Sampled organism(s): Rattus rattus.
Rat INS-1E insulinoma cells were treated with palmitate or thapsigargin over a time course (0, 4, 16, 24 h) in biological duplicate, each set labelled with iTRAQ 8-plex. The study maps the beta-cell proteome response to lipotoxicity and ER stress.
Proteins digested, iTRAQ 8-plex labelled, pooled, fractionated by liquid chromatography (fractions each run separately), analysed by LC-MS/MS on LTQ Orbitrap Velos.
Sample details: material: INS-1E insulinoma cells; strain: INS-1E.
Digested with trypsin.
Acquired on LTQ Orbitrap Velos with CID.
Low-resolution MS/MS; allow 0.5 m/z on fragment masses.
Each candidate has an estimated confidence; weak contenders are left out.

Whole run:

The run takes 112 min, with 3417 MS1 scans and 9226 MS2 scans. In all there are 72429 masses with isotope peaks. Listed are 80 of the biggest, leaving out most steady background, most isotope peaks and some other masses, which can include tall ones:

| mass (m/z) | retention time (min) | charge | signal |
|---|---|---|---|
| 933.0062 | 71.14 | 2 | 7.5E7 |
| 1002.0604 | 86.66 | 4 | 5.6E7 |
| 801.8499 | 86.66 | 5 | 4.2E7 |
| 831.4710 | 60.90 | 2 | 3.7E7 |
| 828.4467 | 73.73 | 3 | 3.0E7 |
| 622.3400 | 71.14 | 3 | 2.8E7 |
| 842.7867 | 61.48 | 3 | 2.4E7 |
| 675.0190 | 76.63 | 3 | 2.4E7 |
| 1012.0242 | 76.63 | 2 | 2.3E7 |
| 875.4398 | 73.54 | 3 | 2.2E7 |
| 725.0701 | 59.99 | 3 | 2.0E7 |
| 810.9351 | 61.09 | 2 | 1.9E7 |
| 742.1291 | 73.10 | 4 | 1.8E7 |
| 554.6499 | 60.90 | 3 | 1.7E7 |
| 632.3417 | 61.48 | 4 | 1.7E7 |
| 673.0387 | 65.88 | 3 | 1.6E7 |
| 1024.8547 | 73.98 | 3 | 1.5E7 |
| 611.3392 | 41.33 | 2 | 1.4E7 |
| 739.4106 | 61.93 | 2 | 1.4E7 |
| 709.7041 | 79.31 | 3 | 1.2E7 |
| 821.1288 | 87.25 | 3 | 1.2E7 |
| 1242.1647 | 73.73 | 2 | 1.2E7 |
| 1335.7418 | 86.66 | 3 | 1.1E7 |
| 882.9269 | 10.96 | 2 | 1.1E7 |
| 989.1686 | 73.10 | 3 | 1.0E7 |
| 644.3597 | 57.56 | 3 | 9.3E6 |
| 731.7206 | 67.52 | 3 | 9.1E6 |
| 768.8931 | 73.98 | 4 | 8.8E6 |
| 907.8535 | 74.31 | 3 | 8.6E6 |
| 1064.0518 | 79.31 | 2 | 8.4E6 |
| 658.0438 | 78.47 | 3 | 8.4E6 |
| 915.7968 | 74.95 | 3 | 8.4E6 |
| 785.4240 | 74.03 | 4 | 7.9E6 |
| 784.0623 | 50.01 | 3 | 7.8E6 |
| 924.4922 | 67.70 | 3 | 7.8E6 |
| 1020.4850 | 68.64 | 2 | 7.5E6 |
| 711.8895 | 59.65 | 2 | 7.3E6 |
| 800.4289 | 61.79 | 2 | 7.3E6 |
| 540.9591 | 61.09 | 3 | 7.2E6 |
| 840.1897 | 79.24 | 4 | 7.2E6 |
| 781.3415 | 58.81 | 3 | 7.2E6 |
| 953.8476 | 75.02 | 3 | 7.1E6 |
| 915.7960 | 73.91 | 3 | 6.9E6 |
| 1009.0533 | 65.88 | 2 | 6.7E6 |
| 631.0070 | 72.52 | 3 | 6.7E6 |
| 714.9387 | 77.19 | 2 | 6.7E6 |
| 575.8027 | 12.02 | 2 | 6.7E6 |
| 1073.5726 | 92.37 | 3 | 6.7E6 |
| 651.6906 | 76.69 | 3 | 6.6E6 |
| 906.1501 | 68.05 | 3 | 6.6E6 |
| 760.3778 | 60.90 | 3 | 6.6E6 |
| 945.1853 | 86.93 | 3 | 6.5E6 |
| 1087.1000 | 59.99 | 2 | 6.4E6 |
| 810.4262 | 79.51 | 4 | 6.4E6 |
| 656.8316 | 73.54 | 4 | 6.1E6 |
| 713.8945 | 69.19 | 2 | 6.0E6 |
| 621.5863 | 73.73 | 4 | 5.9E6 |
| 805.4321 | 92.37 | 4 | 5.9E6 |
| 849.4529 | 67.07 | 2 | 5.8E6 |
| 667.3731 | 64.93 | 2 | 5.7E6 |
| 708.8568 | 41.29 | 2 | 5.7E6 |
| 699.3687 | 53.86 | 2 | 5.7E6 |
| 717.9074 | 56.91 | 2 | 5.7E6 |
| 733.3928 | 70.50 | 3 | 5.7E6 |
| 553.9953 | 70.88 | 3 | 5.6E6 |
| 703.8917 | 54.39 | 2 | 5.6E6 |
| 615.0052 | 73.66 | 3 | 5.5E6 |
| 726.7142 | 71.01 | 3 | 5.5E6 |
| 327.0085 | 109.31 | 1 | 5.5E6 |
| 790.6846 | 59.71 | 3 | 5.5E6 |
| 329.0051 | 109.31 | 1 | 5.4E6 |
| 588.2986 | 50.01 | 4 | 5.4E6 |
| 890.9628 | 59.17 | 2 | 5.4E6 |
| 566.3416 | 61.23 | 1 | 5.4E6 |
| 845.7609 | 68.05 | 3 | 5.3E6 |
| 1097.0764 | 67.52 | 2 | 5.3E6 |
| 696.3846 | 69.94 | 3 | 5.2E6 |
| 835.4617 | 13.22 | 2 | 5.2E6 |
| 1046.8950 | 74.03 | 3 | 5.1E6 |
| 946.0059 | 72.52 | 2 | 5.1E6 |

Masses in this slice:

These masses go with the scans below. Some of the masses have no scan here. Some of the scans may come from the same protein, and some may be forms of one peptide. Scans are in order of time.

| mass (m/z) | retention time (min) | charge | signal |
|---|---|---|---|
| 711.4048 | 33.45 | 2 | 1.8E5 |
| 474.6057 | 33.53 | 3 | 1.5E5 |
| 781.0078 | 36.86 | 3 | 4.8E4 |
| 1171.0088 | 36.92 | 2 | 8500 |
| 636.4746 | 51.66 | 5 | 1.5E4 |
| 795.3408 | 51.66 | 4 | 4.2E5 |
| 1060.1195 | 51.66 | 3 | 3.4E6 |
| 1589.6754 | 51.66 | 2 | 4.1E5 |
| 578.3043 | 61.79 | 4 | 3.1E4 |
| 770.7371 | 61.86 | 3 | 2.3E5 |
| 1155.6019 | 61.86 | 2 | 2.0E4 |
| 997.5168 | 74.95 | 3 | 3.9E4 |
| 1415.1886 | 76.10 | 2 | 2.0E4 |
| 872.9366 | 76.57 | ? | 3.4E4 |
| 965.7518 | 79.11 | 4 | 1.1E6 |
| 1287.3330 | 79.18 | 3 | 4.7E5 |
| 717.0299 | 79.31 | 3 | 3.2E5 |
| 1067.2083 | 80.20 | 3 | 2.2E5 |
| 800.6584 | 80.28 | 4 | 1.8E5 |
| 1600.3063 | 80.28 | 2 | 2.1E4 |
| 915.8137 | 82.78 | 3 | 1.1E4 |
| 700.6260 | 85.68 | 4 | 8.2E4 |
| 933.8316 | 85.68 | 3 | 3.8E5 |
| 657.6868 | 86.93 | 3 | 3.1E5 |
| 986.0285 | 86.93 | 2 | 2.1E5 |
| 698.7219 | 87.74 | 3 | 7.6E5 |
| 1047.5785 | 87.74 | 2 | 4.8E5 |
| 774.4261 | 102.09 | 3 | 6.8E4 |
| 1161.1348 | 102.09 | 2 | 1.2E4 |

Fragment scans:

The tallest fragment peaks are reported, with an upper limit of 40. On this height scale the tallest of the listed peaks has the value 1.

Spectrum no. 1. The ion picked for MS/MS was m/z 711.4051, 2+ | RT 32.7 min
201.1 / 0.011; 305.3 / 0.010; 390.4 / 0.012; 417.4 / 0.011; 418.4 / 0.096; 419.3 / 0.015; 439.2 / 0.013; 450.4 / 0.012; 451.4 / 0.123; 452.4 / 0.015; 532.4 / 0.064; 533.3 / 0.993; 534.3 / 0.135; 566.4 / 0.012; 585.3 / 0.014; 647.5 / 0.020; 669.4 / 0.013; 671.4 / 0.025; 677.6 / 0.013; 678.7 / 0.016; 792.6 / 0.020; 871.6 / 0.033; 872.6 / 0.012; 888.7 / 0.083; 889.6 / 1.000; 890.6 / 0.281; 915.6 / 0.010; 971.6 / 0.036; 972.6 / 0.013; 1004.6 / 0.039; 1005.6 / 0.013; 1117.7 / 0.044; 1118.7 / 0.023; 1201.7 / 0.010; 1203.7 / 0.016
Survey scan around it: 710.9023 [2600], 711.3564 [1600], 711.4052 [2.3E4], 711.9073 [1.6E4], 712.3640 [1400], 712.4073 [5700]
Leading candidate: [iTRAQ8plex]-LDPPEDK[iTRAQ8plex]
Confidence: 0.95
Protein: Pre-mRNA-splicing factor RBM22 (Rbm22, Q4V7D7, Rattus norvegicus)
Peak assignments: b1 418.4, b1 M+1 419.3, y1 451.4, y1 M+1 452.4, b2 533.3, b2 M+1 534.3, y2 566.4, y5-H2O 871.6, y5 889.6, y5 M+1 890.6, b6 971.6, b6 M+1 972.6, y6 1004.6, y6 M+1 1005.6

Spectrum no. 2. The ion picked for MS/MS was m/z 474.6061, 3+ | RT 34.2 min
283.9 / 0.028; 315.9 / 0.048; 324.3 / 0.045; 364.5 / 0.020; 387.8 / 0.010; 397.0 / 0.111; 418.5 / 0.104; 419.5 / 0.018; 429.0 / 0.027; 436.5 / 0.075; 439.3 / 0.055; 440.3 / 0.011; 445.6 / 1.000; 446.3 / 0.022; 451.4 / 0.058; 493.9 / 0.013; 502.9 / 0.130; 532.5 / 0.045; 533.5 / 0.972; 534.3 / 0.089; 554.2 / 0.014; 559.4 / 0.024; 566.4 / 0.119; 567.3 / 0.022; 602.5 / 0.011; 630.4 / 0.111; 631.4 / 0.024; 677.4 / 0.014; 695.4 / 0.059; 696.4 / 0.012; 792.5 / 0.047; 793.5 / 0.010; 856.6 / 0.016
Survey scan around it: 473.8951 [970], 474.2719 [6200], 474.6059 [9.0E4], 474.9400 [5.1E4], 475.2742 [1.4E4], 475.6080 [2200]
The same neutral mass as scan 1, in a different charge state. Recurring here: scan 1's b1, b2, y1 and y2.
Leading candidate: [iTRAQ8plex]-LDPPEDK[iTRAQ8plex]
Confidence: 0.99
Protein: Pre-mRNA-splicing factor RBM22 (Rbm22, Q4V7D7, Rattus norvegicus)
Peak assignments: y2++ 283.9, y4++ 397.0, b1 418.5, b1 M+1 419.5, b5++ 429.0, y5-H2O++ 436.5, y5++ 445.6, y1 451.4, y6++ 502.9, b2 533.5, b2 M+1 534.3, y2 566.4, y2 M+1 567.3, b3 630.4, b3 M+1 631.4, y3 695.4, y3 M+1 696.4, y4 792.5, y4 M+1 793.5, b5 856.6

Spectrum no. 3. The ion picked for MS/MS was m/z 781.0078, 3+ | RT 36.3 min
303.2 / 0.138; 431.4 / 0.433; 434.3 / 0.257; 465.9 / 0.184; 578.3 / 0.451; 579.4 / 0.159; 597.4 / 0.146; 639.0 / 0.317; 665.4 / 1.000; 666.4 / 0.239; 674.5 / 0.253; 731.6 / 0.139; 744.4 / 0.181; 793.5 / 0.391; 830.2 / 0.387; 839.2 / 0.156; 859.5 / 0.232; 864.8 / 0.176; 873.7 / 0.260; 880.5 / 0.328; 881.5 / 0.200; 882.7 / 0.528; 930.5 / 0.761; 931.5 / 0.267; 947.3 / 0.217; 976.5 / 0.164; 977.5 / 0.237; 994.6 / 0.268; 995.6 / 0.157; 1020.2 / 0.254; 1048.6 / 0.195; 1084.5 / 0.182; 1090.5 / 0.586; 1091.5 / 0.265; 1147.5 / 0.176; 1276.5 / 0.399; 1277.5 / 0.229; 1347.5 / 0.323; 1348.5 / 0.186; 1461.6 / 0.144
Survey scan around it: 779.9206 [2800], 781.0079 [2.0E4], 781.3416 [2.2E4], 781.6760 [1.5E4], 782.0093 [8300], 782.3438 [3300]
Leading candidate: [iTRAQ8plex]-EYM[Oxidation]DAC[Carbamidomethyl]GEANSQSFQQR
Confidence: 0.99
Protein: Zinc finger CCHC domain-containing protein 8 (Zcchc8, D3ZUL8, Rattus norvegicus)
Peak assignments: y2 303.2, y3 431.4, b1 434.3, b5++ 465.9, y4 578.3, b2 597.4, b8++ 639.0, y5 665.4, y5 M+1 666.4, b9++ 674.5, b10++ 731.6, b3 744.4, y6 793.5, b12-H2O++ 830.2, b12++ 839.2, b4 859.5, y7 880.5, y7 M+1 881.5, b13++ 882.7, b5 930.5, b5 M+1 931.5, y8-H2O 976.5, y8-NH3 977.5, y8 994.6, y8 M+1 995.6, b15++ 1020.2, y9-NH3 1048.6, b6 1090.5, b6 M+1 1091.5, b7 1147.5, b8 1276.5, b8 M+1 1277.5, b9 1347.5, b9 M+1 1348.5, b10 1461.6

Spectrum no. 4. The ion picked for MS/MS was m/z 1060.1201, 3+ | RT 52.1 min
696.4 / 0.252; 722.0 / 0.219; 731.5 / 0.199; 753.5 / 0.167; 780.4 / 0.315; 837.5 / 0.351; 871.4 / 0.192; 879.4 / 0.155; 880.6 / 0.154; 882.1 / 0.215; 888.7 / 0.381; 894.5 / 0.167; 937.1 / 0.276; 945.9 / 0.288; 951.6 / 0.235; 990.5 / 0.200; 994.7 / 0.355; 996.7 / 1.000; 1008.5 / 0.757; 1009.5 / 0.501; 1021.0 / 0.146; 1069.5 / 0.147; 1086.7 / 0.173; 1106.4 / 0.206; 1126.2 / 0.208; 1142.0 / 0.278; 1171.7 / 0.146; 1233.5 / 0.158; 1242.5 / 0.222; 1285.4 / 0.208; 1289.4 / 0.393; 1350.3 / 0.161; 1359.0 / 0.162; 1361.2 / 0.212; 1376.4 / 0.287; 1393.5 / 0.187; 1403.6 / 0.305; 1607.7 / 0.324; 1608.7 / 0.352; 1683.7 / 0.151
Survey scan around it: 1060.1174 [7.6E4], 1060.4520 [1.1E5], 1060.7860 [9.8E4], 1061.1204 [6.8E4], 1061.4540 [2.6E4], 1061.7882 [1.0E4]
Leading candidate: [iTRAQ8plex]-GGGGYGGSGDGYNGFGNDGGYGGGGPGYSGGSR
Confidence: 0.90
Protein: a variant or close relative of Heterogeneous nuclear ribonucleoprotein A1 (Hnrnpa1, P04256, Rattus norvegicus)
Peak assignments: b5 696.4, b6 753.5, y8 780.4, y9 837.5, b8-H2O or y20-H2O++ 879.4, y20++ 888.7, y10 894.5, y11 951.6, y12-H2O 990.5, y12 1008.5, y12 M+1 1009.5, b10 1069.5, b24++ or y13 1171.7, y15 1285.4, b12 1289.4, b28++ 1359.0, b13 1403.6, b15 1607.7, b15 M+1 1608.7

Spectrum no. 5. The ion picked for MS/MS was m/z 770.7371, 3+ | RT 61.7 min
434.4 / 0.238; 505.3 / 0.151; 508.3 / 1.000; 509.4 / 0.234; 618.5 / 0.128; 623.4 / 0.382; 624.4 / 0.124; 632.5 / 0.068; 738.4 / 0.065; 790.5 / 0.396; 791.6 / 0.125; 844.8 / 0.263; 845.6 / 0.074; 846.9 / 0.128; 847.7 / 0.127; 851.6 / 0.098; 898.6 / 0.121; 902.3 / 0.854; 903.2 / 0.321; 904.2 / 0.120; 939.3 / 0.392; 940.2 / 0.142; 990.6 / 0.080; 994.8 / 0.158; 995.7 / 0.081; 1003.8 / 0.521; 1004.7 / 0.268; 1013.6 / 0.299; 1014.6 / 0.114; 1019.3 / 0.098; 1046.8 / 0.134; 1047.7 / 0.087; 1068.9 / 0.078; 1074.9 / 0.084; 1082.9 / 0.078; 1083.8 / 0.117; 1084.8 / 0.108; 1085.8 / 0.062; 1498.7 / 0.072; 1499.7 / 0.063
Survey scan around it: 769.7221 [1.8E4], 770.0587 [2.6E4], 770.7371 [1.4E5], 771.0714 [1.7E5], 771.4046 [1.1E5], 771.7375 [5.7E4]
Leading candidate: [iTRAQ8plex]-EALGDAQQSVRLDDSFVR
Confidence: 0.99
Protein: DnaJ homolog subfamily C member 7 (Dnajc7, A0A0G2K435, Rattus norvegicus)
Peak assignments: b1 434.4, b2 505.3, y4 508.3, y4 M+1 509.4, b3 618.5, y5 623.4, y5 M+1 624.4, y6 738.4, b5 790.5, b5 M+1 791.6, b13++ 844.8, y15++ 846.9, y7 851.6, b14++ 902.3, y17++ 939.3, y8-NH3 990.6, b16++ 1019.3, b17++ 1068.9

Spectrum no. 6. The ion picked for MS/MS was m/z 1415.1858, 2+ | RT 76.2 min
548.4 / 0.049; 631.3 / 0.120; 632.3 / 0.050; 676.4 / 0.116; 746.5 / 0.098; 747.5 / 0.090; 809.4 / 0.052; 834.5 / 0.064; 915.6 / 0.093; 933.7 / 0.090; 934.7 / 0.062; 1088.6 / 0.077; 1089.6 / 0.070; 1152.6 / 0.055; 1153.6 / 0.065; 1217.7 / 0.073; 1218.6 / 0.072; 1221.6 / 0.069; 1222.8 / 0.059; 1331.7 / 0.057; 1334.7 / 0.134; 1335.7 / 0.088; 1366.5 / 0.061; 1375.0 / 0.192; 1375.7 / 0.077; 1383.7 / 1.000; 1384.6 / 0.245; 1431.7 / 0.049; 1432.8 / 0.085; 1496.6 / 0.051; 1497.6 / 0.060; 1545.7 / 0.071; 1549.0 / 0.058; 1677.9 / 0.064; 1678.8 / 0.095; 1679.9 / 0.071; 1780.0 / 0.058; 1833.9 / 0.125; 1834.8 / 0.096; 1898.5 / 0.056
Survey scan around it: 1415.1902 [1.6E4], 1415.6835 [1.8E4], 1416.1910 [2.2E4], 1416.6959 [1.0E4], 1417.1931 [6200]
Leading candidate: [iTRAQ8plex]-ENQASVC[Carbamidomethyl]QLTLETLENPEFM[Oxidation]R
Confidence: 0.99
Protein: Ankyrin repeat and LEM domain-containing protein 2 (Ankle2, Q7TP65, Rattus norvegicus)
Peak assignments: b2 548.4, b3 676.4, y6 809.4, b5 834.5, b6-H2O 915.6, b6 933.7, b6 M+1 934.7, y9 1152.6, b8 1221.6, b8 M+1 1222.8, b9 1334.7, b9 M+1 1335.7, b11 1549.0, b12 1677.9

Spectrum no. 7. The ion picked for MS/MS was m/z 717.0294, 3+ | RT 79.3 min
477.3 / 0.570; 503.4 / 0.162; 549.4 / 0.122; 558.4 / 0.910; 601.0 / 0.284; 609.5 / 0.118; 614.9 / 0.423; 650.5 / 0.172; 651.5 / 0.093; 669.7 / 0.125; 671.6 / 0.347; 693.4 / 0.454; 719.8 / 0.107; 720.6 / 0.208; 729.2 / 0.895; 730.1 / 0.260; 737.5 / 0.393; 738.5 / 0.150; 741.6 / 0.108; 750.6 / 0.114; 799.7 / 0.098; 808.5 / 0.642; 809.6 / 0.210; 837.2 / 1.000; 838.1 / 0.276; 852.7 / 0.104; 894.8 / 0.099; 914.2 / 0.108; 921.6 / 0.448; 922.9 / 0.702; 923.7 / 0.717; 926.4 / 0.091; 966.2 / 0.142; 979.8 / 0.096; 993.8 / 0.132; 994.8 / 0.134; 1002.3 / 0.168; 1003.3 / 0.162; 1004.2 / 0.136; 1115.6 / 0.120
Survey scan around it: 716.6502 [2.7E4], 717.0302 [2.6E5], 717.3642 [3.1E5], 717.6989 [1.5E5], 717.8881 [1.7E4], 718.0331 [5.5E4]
Leading candidate: unknown

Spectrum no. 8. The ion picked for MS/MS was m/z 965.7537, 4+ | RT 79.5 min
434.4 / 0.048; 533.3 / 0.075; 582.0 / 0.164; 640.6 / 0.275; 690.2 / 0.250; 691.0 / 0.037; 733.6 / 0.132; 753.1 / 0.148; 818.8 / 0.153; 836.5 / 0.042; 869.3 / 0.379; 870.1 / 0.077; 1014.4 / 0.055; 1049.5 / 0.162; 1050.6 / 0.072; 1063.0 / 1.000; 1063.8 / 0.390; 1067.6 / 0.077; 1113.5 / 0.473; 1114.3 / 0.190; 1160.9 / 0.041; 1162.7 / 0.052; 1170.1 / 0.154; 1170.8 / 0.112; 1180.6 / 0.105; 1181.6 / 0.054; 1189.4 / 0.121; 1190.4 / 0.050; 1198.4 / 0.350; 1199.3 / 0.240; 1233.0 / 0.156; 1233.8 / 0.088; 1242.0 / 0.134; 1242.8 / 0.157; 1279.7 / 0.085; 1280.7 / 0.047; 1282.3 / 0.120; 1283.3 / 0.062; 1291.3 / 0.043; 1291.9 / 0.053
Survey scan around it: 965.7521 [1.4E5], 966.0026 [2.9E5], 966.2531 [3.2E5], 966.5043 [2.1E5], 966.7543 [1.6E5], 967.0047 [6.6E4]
Leading candidate: [iTRAQ8plex]-EVTSDSGSIVVSGLTPGVEYTYTIQVLRDGQER
Confidence: 0.90
Protein: Fibronectin (Fn1, P04937, Rattus norvegicus)
Peak assignments: b1 434.4, b2 533.3, b10++ 640.6, b11++ 690.2, b12++ 733.6, b5 836.5, b15++ 869.3, y17++ 1014.4, b8-H2O 1049.5, b8-H2O M+1 1050.6, y18++ 1063.0, b8 1067.6, y19++ 1113.5, b9-H2O 1162.7, y20++ 1170.1, b9 1180.6, b9 M+1 1181.6, y21-H2O++ 1189.4, y21++ 1198.4, y22++ 1242.0, b10 1279.7, b10 M+1 1280.7, y23-H2O++ 1282.3, y23++ 1291.3

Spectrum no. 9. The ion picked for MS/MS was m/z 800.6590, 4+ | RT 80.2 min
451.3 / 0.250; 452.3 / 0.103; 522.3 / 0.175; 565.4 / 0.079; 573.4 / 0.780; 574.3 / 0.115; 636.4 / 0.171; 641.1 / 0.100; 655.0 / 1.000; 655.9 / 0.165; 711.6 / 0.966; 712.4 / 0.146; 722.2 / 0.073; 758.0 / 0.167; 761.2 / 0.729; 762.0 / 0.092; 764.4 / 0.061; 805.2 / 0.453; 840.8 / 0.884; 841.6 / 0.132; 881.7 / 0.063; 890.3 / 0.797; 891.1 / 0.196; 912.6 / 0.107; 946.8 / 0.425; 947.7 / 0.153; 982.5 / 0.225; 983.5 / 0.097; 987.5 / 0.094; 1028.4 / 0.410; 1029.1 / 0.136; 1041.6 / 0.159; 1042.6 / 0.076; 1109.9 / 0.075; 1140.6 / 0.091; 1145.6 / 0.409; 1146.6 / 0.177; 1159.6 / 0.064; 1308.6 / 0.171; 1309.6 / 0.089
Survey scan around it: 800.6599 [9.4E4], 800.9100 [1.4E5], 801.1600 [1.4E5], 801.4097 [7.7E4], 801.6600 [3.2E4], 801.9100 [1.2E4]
Leading candidate: [iTRAQ8plex]-M[Oxidation]LC[Carbamidomethyl]EQYYLVAPELEVEEFNAK[iTRAQ8plex]
Confidence: 0.99
Protein: Protein-serine/threonine kinase (Pdk3, A6IPZ9, Rattus norvegicus)
Peak assignments: y1 451.3, y2 522.3, b2 565.4, b6++ 573.4, y3 636.4, b7++ 655.0, b8++ 711.6, y11++ 805.2, y12++ 840.8, y13++ 890.3, y5 912.6, y14++ 946.8, b5 982.5, b5 M+1 983.5, y15++ 1028.4, y6 1041.6, y6 M+1 1042.6, y16++ 1109.9, y7 1140.6, b6 1145.6, b6 M+1 1146.6, b7 1308.6, b7 M+1 1309.6

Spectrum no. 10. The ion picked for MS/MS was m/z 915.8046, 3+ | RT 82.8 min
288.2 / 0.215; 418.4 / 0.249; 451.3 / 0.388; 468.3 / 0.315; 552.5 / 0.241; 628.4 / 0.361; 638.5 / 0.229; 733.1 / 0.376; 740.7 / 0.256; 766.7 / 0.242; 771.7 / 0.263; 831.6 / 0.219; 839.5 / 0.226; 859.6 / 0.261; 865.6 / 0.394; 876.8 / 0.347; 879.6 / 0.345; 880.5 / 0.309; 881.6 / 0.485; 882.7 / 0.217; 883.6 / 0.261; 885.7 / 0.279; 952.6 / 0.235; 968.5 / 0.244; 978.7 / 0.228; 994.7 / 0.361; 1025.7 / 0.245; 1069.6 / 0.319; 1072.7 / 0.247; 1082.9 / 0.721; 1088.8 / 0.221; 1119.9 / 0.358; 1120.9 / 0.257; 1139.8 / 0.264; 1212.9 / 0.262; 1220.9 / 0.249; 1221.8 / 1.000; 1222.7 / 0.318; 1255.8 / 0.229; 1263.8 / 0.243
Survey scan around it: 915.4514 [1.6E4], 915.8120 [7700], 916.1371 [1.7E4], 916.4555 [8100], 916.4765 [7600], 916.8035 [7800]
Leading candidate: [iTRAQ8plex]-ASPSAFLAGAEGEDLGHDLLSDLR
Confidence: 0.90
Protein: AP-5 complex subunit beta-1 (Ap5b1, D3ZVB0, Rattus norvegicus)
Peak assignments: y2 288.2, y7 831.6, b6 865.6, y8 968.5, b7 978.7, y9 1025.7, b22-H2O++ 1220.9

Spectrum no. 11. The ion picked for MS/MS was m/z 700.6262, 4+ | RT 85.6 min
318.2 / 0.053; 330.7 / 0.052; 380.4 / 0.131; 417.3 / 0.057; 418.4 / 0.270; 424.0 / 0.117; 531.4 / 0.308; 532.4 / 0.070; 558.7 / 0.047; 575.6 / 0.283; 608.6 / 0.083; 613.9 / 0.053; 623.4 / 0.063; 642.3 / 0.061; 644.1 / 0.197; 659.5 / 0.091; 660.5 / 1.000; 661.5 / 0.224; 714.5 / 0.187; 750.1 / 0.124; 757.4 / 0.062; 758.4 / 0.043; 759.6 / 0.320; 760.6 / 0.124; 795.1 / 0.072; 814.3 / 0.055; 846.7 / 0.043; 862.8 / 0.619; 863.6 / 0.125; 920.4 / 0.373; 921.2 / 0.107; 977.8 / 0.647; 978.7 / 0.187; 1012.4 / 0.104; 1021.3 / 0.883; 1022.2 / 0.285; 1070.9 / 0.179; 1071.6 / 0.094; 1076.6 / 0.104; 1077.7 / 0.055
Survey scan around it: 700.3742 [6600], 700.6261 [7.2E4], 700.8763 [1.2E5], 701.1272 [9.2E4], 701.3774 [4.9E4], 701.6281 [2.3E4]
Leading candidate: [iTRAQ8plex]-LLEVSDDPQVLAVAAHDVGEYVR
Confidence: 0.99
Protein: V-type proton ATPase subunit H (Atp6v1h, A0A8I5ZWI2, Rattus norvegicus)
Peak assignments: b3++ 330.7, b4++ 380.4, b1 418.4, b2 531.4, b2 M+1 532.4, y16+++ 575.6, y11++ 608.6, y17+++ 613.9, y5 623.4, y12++ 644.1, b3 660.5, b3 M+1 661.5, y14++ 750.1, b4 759.6, b4 M+1 760.6, y15++ 814.3, b5 846.7, y16++ 862.8, y17++ 920.4, y18++ 977.8, y19++ 1021.3, y20++ 1070.9, b7 1076.6, b7 M+1 1077.7

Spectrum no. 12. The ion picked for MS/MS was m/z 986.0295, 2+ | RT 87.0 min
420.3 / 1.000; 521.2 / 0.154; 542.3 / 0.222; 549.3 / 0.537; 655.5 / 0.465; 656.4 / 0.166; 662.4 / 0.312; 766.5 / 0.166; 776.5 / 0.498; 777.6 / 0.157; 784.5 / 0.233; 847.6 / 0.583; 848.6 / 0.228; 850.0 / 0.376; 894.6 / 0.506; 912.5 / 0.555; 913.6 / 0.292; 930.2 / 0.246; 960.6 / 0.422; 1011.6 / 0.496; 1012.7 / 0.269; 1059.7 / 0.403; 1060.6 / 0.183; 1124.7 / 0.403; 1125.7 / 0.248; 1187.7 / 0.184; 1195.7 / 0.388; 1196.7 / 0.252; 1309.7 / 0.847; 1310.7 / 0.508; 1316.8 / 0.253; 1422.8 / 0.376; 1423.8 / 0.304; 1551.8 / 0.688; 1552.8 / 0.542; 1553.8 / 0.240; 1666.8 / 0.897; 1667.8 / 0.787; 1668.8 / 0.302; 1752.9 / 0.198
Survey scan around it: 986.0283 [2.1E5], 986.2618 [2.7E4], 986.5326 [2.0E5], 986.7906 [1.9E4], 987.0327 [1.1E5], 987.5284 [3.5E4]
Leading candidate: [iTRAQ8plex]-DEINALVQELGFYR
Confidence: 0.99
Protein: Selenoprotein M (Selenom, A0A0G2JZZ4, Rattus norvegicus)
Peak assignments: b1 420.3, a2 521.2, y4 542.3, b2 549.3, y5 655.5, y5 M+1 656.4, b3 662.4, y6-H2O 766.5, b4 or y13++ 776.5, y6 784.5, b5 847.6, b5 M+1 848.6, y7 912.5, y7 M+1 913.6, b6 960.6, y8 1011.6, y8 M+1 1012.7, b7 1059.7, b7 M+1 1060.6, y9 1124.7, y9 M+1 1125.7, b8 1187.7, y10 1195.7, y10 M+1 1196.7, y11 1309.7, y11 M+1 1310.7, b9 1316.8, y12 1422.8, y12 M+1 1423.8, y13 1551.8, y13 M+1 1552.8

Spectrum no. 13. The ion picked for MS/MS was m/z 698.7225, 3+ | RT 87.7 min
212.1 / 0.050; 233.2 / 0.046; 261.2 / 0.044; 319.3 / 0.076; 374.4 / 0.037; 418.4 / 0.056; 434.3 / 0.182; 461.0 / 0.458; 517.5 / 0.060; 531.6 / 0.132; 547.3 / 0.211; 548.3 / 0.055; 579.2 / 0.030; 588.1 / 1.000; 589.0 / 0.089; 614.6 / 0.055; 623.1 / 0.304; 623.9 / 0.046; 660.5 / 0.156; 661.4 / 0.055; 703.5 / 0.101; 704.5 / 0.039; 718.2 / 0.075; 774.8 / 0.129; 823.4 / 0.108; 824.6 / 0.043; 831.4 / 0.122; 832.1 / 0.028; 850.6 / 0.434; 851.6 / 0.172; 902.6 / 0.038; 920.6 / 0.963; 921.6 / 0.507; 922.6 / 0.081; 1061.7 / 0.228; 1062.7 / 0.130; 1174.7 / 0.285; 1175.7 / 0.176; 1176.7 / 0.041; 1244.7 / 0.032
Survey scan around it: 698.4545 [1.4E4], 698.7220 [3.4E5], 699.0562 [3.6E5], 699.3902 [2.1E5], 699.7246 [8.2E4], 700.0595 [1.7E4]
Leading candidate: [iTRAQ8plex]-LGLDFPNLPYLIDGSR
Confidence: 0.99
Protein: Glutathione S-transferase Mu 1 (Gstm1, P04905, Rattus norvegicus)
Peak assignments: y3 319.3, b1 418.4, y4 434.3, y8++ 461.0, y9++ 517.5, b7++ 531.6, y5 547.3, y5 M+1 548.3, b8++ 588.1, y11++ 623.1, y6 660.5, y6 M+1 661.4, b4 703.5, b4 M+1 704.5, b10++ 718.2, b11++ 774.8, y7 823.4, y7 M+1 824.6, b12++ 831.4, b5 850.6, b5 M+1 851.6, y8-H2O 902.6, y8 920.6, y8 M+1 921.6, b7 1061.7, b7 M+1 1062.7, b8 1174.7, b8 M+1 1175.7, y11 1244.7

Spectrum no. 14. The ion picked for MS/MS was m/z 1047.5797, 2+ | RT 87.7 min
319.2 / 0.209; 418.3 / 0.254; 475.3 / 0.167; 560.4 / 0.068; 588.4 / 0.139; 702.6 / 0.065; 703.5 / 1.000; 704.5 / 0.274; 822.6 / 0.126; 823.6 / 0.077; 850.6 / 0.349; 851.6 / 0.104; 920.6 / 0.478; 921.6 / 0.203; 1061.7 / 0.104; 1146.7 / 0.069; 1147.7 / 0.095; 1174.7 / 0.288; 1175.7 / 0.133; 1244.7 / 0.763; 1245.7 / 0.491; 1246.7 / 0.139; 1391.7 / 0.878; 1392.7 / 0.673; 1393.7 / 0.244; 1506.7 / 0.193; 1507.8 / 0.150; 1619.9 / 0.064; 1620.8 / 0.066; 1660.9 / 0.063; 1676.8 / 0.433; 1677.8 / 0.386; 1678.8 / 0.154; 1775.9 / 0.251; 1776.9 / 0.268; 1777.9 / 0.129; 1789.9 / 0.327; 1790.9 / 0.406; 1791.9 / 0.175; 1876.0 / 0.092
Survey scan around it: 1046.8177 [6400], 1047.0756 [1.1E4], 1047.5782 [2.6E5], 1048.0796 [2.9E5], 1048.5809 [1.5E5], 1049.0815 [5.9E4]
The same neutral mass as scan 13, at another charge and at about the same time. The peaks in common include scan 13's b1, b4, b5, b7, b8, y3, y8 and y11.
Leading candidate: [iTRAQ8plex]-LGLDFPNLPYLIDGSR
Confidence: 0.99
Protein: Glutathione S-transferase Mu 1 (Gstm1, P04905, Rattus norvegicus)
Peak assignments: y3 319.2, b1 418.3, b2 475.3, a3 560.4, b3 588.4, b4 703.5, b4 M+1 704.5, a5 822.6, b5 850.6, b5 M+1 851.6, y8 920.6, y8 M+1 921.6, b7 1061.7, a8 1146.7, y10 1147.7, b8 1174.7, b8 M+1 1175.7, y11 1244.7, y11 M+1 1245.7, y12 1391.7, y12 M+1 1392.7, y13 1506.7, y13 M+1 1507.8, y14 1619.9, y14 M+1 1620.8, b12 1660.9, y15 1676.8, y15 M+1 1677.8, b13 1775.9, b13 M+1 1776.9

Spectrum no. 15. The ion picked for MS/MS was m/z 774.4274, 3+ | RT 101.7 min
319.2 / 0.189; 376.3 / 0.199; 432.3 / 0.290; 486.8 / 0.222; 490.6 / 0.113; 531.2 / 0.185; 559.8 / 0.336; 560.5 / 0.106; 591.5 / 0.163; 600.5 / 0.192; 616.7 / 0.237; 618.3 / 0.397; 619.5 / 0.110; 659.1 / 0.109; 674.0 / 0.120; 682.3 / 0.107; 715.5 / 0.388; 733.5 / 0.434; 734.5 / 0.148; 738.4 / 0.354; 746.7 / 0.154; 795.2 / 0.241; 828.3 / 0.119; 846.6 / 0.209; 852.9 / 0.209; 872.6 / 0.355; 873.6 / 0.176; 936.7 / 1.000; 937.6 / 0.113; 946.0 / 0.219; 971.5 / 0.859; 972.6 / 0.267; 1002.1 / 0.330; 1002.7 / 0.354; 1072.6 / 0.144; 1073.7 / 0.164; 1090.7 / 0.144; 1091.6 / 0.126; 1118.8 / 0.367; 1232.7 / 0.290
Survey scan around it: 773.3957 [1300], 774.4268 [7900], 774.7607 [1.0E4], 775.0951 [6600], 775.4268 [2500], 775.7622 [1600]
Leading candidate: [iTRAQ8plex]-ANTPALVFLDEIDSVLGSR
Confidence: 0.99
Protein: ATPase family gene 2 protein homolog B (Afg2b, D4A2B7, Rattus norvegicus)
Peak assignments: y3 319.2, b1 376.3, y4 432.3, y5 531.2, b3 591.5, y6-H2O 600.5, b9++ 616.7, y6 618.3, y6 M+1 619.5, b10++ 674.0, y7 733.5, y7 M+1 734.5, b11++ 738.4, b12++ 795.2, y8 846.6, b13++ 852.9, b6 872.6, b6 M+1 873.6, b15-H2O++ 936.7, b7 971.5, b7 M+1 972.6, b16++ 1002.1, y10-H2O 1072.6, a8 or y10 1090.7, b8 1118.8

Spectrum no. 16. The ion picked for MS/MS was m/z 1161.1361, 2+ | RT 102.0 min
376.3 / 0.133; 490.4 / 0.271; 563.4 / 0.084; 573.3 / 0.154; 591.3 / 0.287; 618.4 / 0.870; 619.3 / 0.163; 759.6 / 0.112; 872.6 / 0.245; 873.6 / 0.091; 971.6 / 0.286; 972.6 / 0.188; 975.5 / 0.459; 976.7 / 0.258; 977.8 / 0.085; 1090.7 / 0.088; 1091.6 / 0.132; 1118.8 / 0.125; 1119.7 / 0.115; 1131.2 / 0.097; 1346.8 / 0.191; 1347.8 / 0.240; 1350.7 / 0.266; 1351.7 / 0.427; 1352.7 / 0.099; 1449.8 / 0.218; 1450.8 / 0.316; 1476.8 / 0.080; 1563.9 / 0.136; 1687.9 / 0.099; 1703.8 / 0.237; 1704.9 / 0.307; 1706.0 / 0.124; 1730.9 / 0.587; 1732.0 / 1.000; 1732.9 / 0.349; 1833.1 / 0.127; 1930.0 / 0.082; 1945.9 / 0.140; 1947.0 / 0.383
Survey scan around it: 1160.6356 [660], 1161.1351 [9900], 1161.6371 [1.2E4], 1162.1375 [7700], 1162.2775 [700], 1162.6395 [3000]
The same neutral mass as scan 15, at another charge and at about the same time. Recurring here: that scan's b1, b3, b6, b7, b8 and y6.
Leading candidate: [iTRAQ8plex]-ANTPALVFLDEIDSVLGSR
Confidence: 0.99
Protein: ATPase family gene 2 protein homolog B (Afg2b, D4A2B7, Rattus norvegicus)
Peak assignments: b1 376.3, b2 490.4, a3 563.4, b3-H2O 573.3, b3 591.3, y6 618.4, y6 M+1 619.3, b5 759.6, b6 872.6, b6 M+1 873.6, b7 971.6, b7 M+1 972.6, y9 975.5, y9 M+1 976.7, a8 1090.7, b8 1118.8, b10 1346.8, y12 1350.7, y13 1449.8, b13 1703.8, b13 M+1 1704.9, y16 1730.9, y18 1945.9

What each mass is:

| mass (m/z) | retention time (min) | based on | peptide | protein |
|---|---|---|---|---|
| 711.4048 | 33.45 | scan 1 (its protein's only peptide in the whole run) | [iTRAQ8plex]-LDPPEDK[iTRAQ8plex] | Rbm22 (rests on one peptide) |
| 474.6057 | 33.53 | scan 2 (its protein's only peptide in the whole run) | [iTRAQ8plex]-LDPPEDK[iTRAQ8plex] | Rbm22 (rests on one peptide) |
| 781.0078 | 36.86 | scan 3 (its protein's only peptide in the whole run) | [iTRAQ8plex]-EYM[Oxidation]DAC[Carbamidomethyl]GEANSQSFQQR | Zcchc8 (rests on one peptide) |
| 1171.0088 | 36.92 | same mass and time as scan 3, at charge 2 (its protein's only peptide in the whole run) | [iTRAQ8plex]-EYM[Oxidation]DAC[Carbamidomethyl]GEANSQSFQQR | Zcchc8 (rests on one peptide) |
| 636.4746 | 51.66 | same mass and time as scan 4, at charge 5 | [iTRAQ8plex]-GGGGYGGSGDGYNGFGNDGGYGGGGPGYSGGSR | a variant or close relative of Hnrnpa1 |
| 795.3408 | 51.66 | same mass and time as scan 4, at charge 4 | [iTRAQ8plex]-GGGGYGGSGDGYNGFGNDGGYGGGGPGYSGGSR | a variant or close relative of Hnrnpa1 |
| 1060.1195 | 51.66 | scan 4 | [iTRAQ8plex]-GGGGYGGSGDGYNGFGNDGGYGGGGPGYSGGSR | a variant or close relative of Hnrnpa1 |
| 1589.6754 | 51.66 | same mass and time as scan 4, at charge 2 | [iTRAQ8plex]-GGGGYGGSGDGYNGFGNDGGYGGGGPGYSGGSR | a variant or close relative of Hnrnpa1 |
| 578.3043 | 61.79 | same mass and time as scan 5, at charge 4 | [iTRAQ8plex]-EALGDAQQSVRLDDSFVR | Dnajc7 |
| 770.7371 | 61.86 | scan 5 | [iTRAQ8plex]-EALGDAQQSVRLDDSFVR | Dnajc7 |
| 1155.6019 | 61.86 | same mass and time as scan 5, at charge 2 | [iTRAQ8plex]-EALGDAQQSVRLDDSFVR | Dnajc7 |
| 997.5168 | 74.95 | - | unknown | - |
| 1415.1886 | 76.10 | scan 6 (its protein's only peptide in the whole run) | [iTRAQ8plex]-ENQASVC[Carbamidomethyl]QLTLETLENPEFM[Oxidation]R | Ankle2 (rests on one peptide) |
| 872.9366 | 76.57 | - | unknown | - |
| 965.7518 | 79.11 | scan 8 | [iTRAQ8plex]-EVTSDSGSIVVSGLTPGVEYTYTIQVLRDGQER | Fn1 |
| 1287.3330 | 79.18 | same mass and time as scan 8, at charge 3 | [iTRAQ8plex]-EVTSDSGSIVVSGLTPGVEYTYTIQVLRDGQER | Fn1 |
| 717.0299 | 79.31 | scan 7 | unknown | - |
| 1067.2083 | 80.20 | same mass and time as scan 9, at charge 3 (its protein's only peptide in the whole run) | [iTRAQ8plex]-M[Oxidation]LC[Carbamidomethyl]EQYYLVAPELEVEEFNAK[iTRAQ8plex] | Pdk3 (rests on one peptide) |
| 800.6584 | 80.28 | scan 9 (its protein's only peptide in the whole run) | [iTRAQ8plex]-M[Oxidation]LC[Carbamidomethyl]EQYYLVAPELEVEEFNAK[iTRAQ8plex] | Pdk3 (rests on one peptide) |
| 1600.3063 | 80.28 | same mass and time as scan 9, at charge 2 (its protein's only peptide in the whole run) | [iTRAQ8plex]-M[Oxidation]LC[Carbamidomethyl]EQYYLVAPELEVEEFNAK[iTRAQ8plex] | Pdk3 (rests on one peptide) |
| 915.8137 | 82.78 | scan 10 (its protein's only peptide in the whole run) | [iTRAQ8plex]-ASPSAFLAGAEGEDLGHDLLSDLR | Ap5b1 (rests on one peptide) |
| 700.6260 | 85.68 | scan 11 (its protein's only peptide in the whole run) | [iTRAQ8plex]-LLEVSDDPQVLAVAAHDVGEYVR | Atp6v1h (rests on one peptide) |
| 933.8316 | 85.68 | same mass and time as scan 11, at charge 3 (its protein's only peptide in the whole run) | [iTRAQ8plex]-LLEVSDDPQVLAVAAHDVGEYVR | Atp6v1h (rests on one peptide) |
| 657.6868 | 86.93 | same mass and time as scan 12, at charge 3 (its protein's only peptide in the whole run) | [iTRAQ8plex]-DEINALVQELGFYR | Selenom (rests on one peptide) |
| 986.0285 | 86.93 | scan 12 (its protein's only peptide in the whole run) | [iTRAQ8plex]-DEINALVQELGFYR | Selenom (rests on one peptide) |
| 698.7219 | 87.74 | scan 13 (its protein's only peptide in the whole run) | [iTRAQ8plex]-LGLDFPNLPYLIDGSR | Gstm1 (rests on one peptide) |
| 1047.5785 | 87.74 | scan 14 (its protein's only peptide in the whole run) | [iTRAQ8plex]-LGLDFPNLPYLIDGSR | Gstm1 (rests on one peptide) |
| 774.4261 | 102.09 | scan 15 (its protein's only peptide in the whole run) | [iTRAQ8plex]-ANTPALVFLDEIDSVLGSR | Afg2b (rests on one peptide) |
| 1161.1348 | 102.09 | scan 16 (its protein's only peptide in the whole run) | [iTRAQ8plex]-ANTPALVFLDEIDSVLGSR | Afg2b (rests on one peptide) |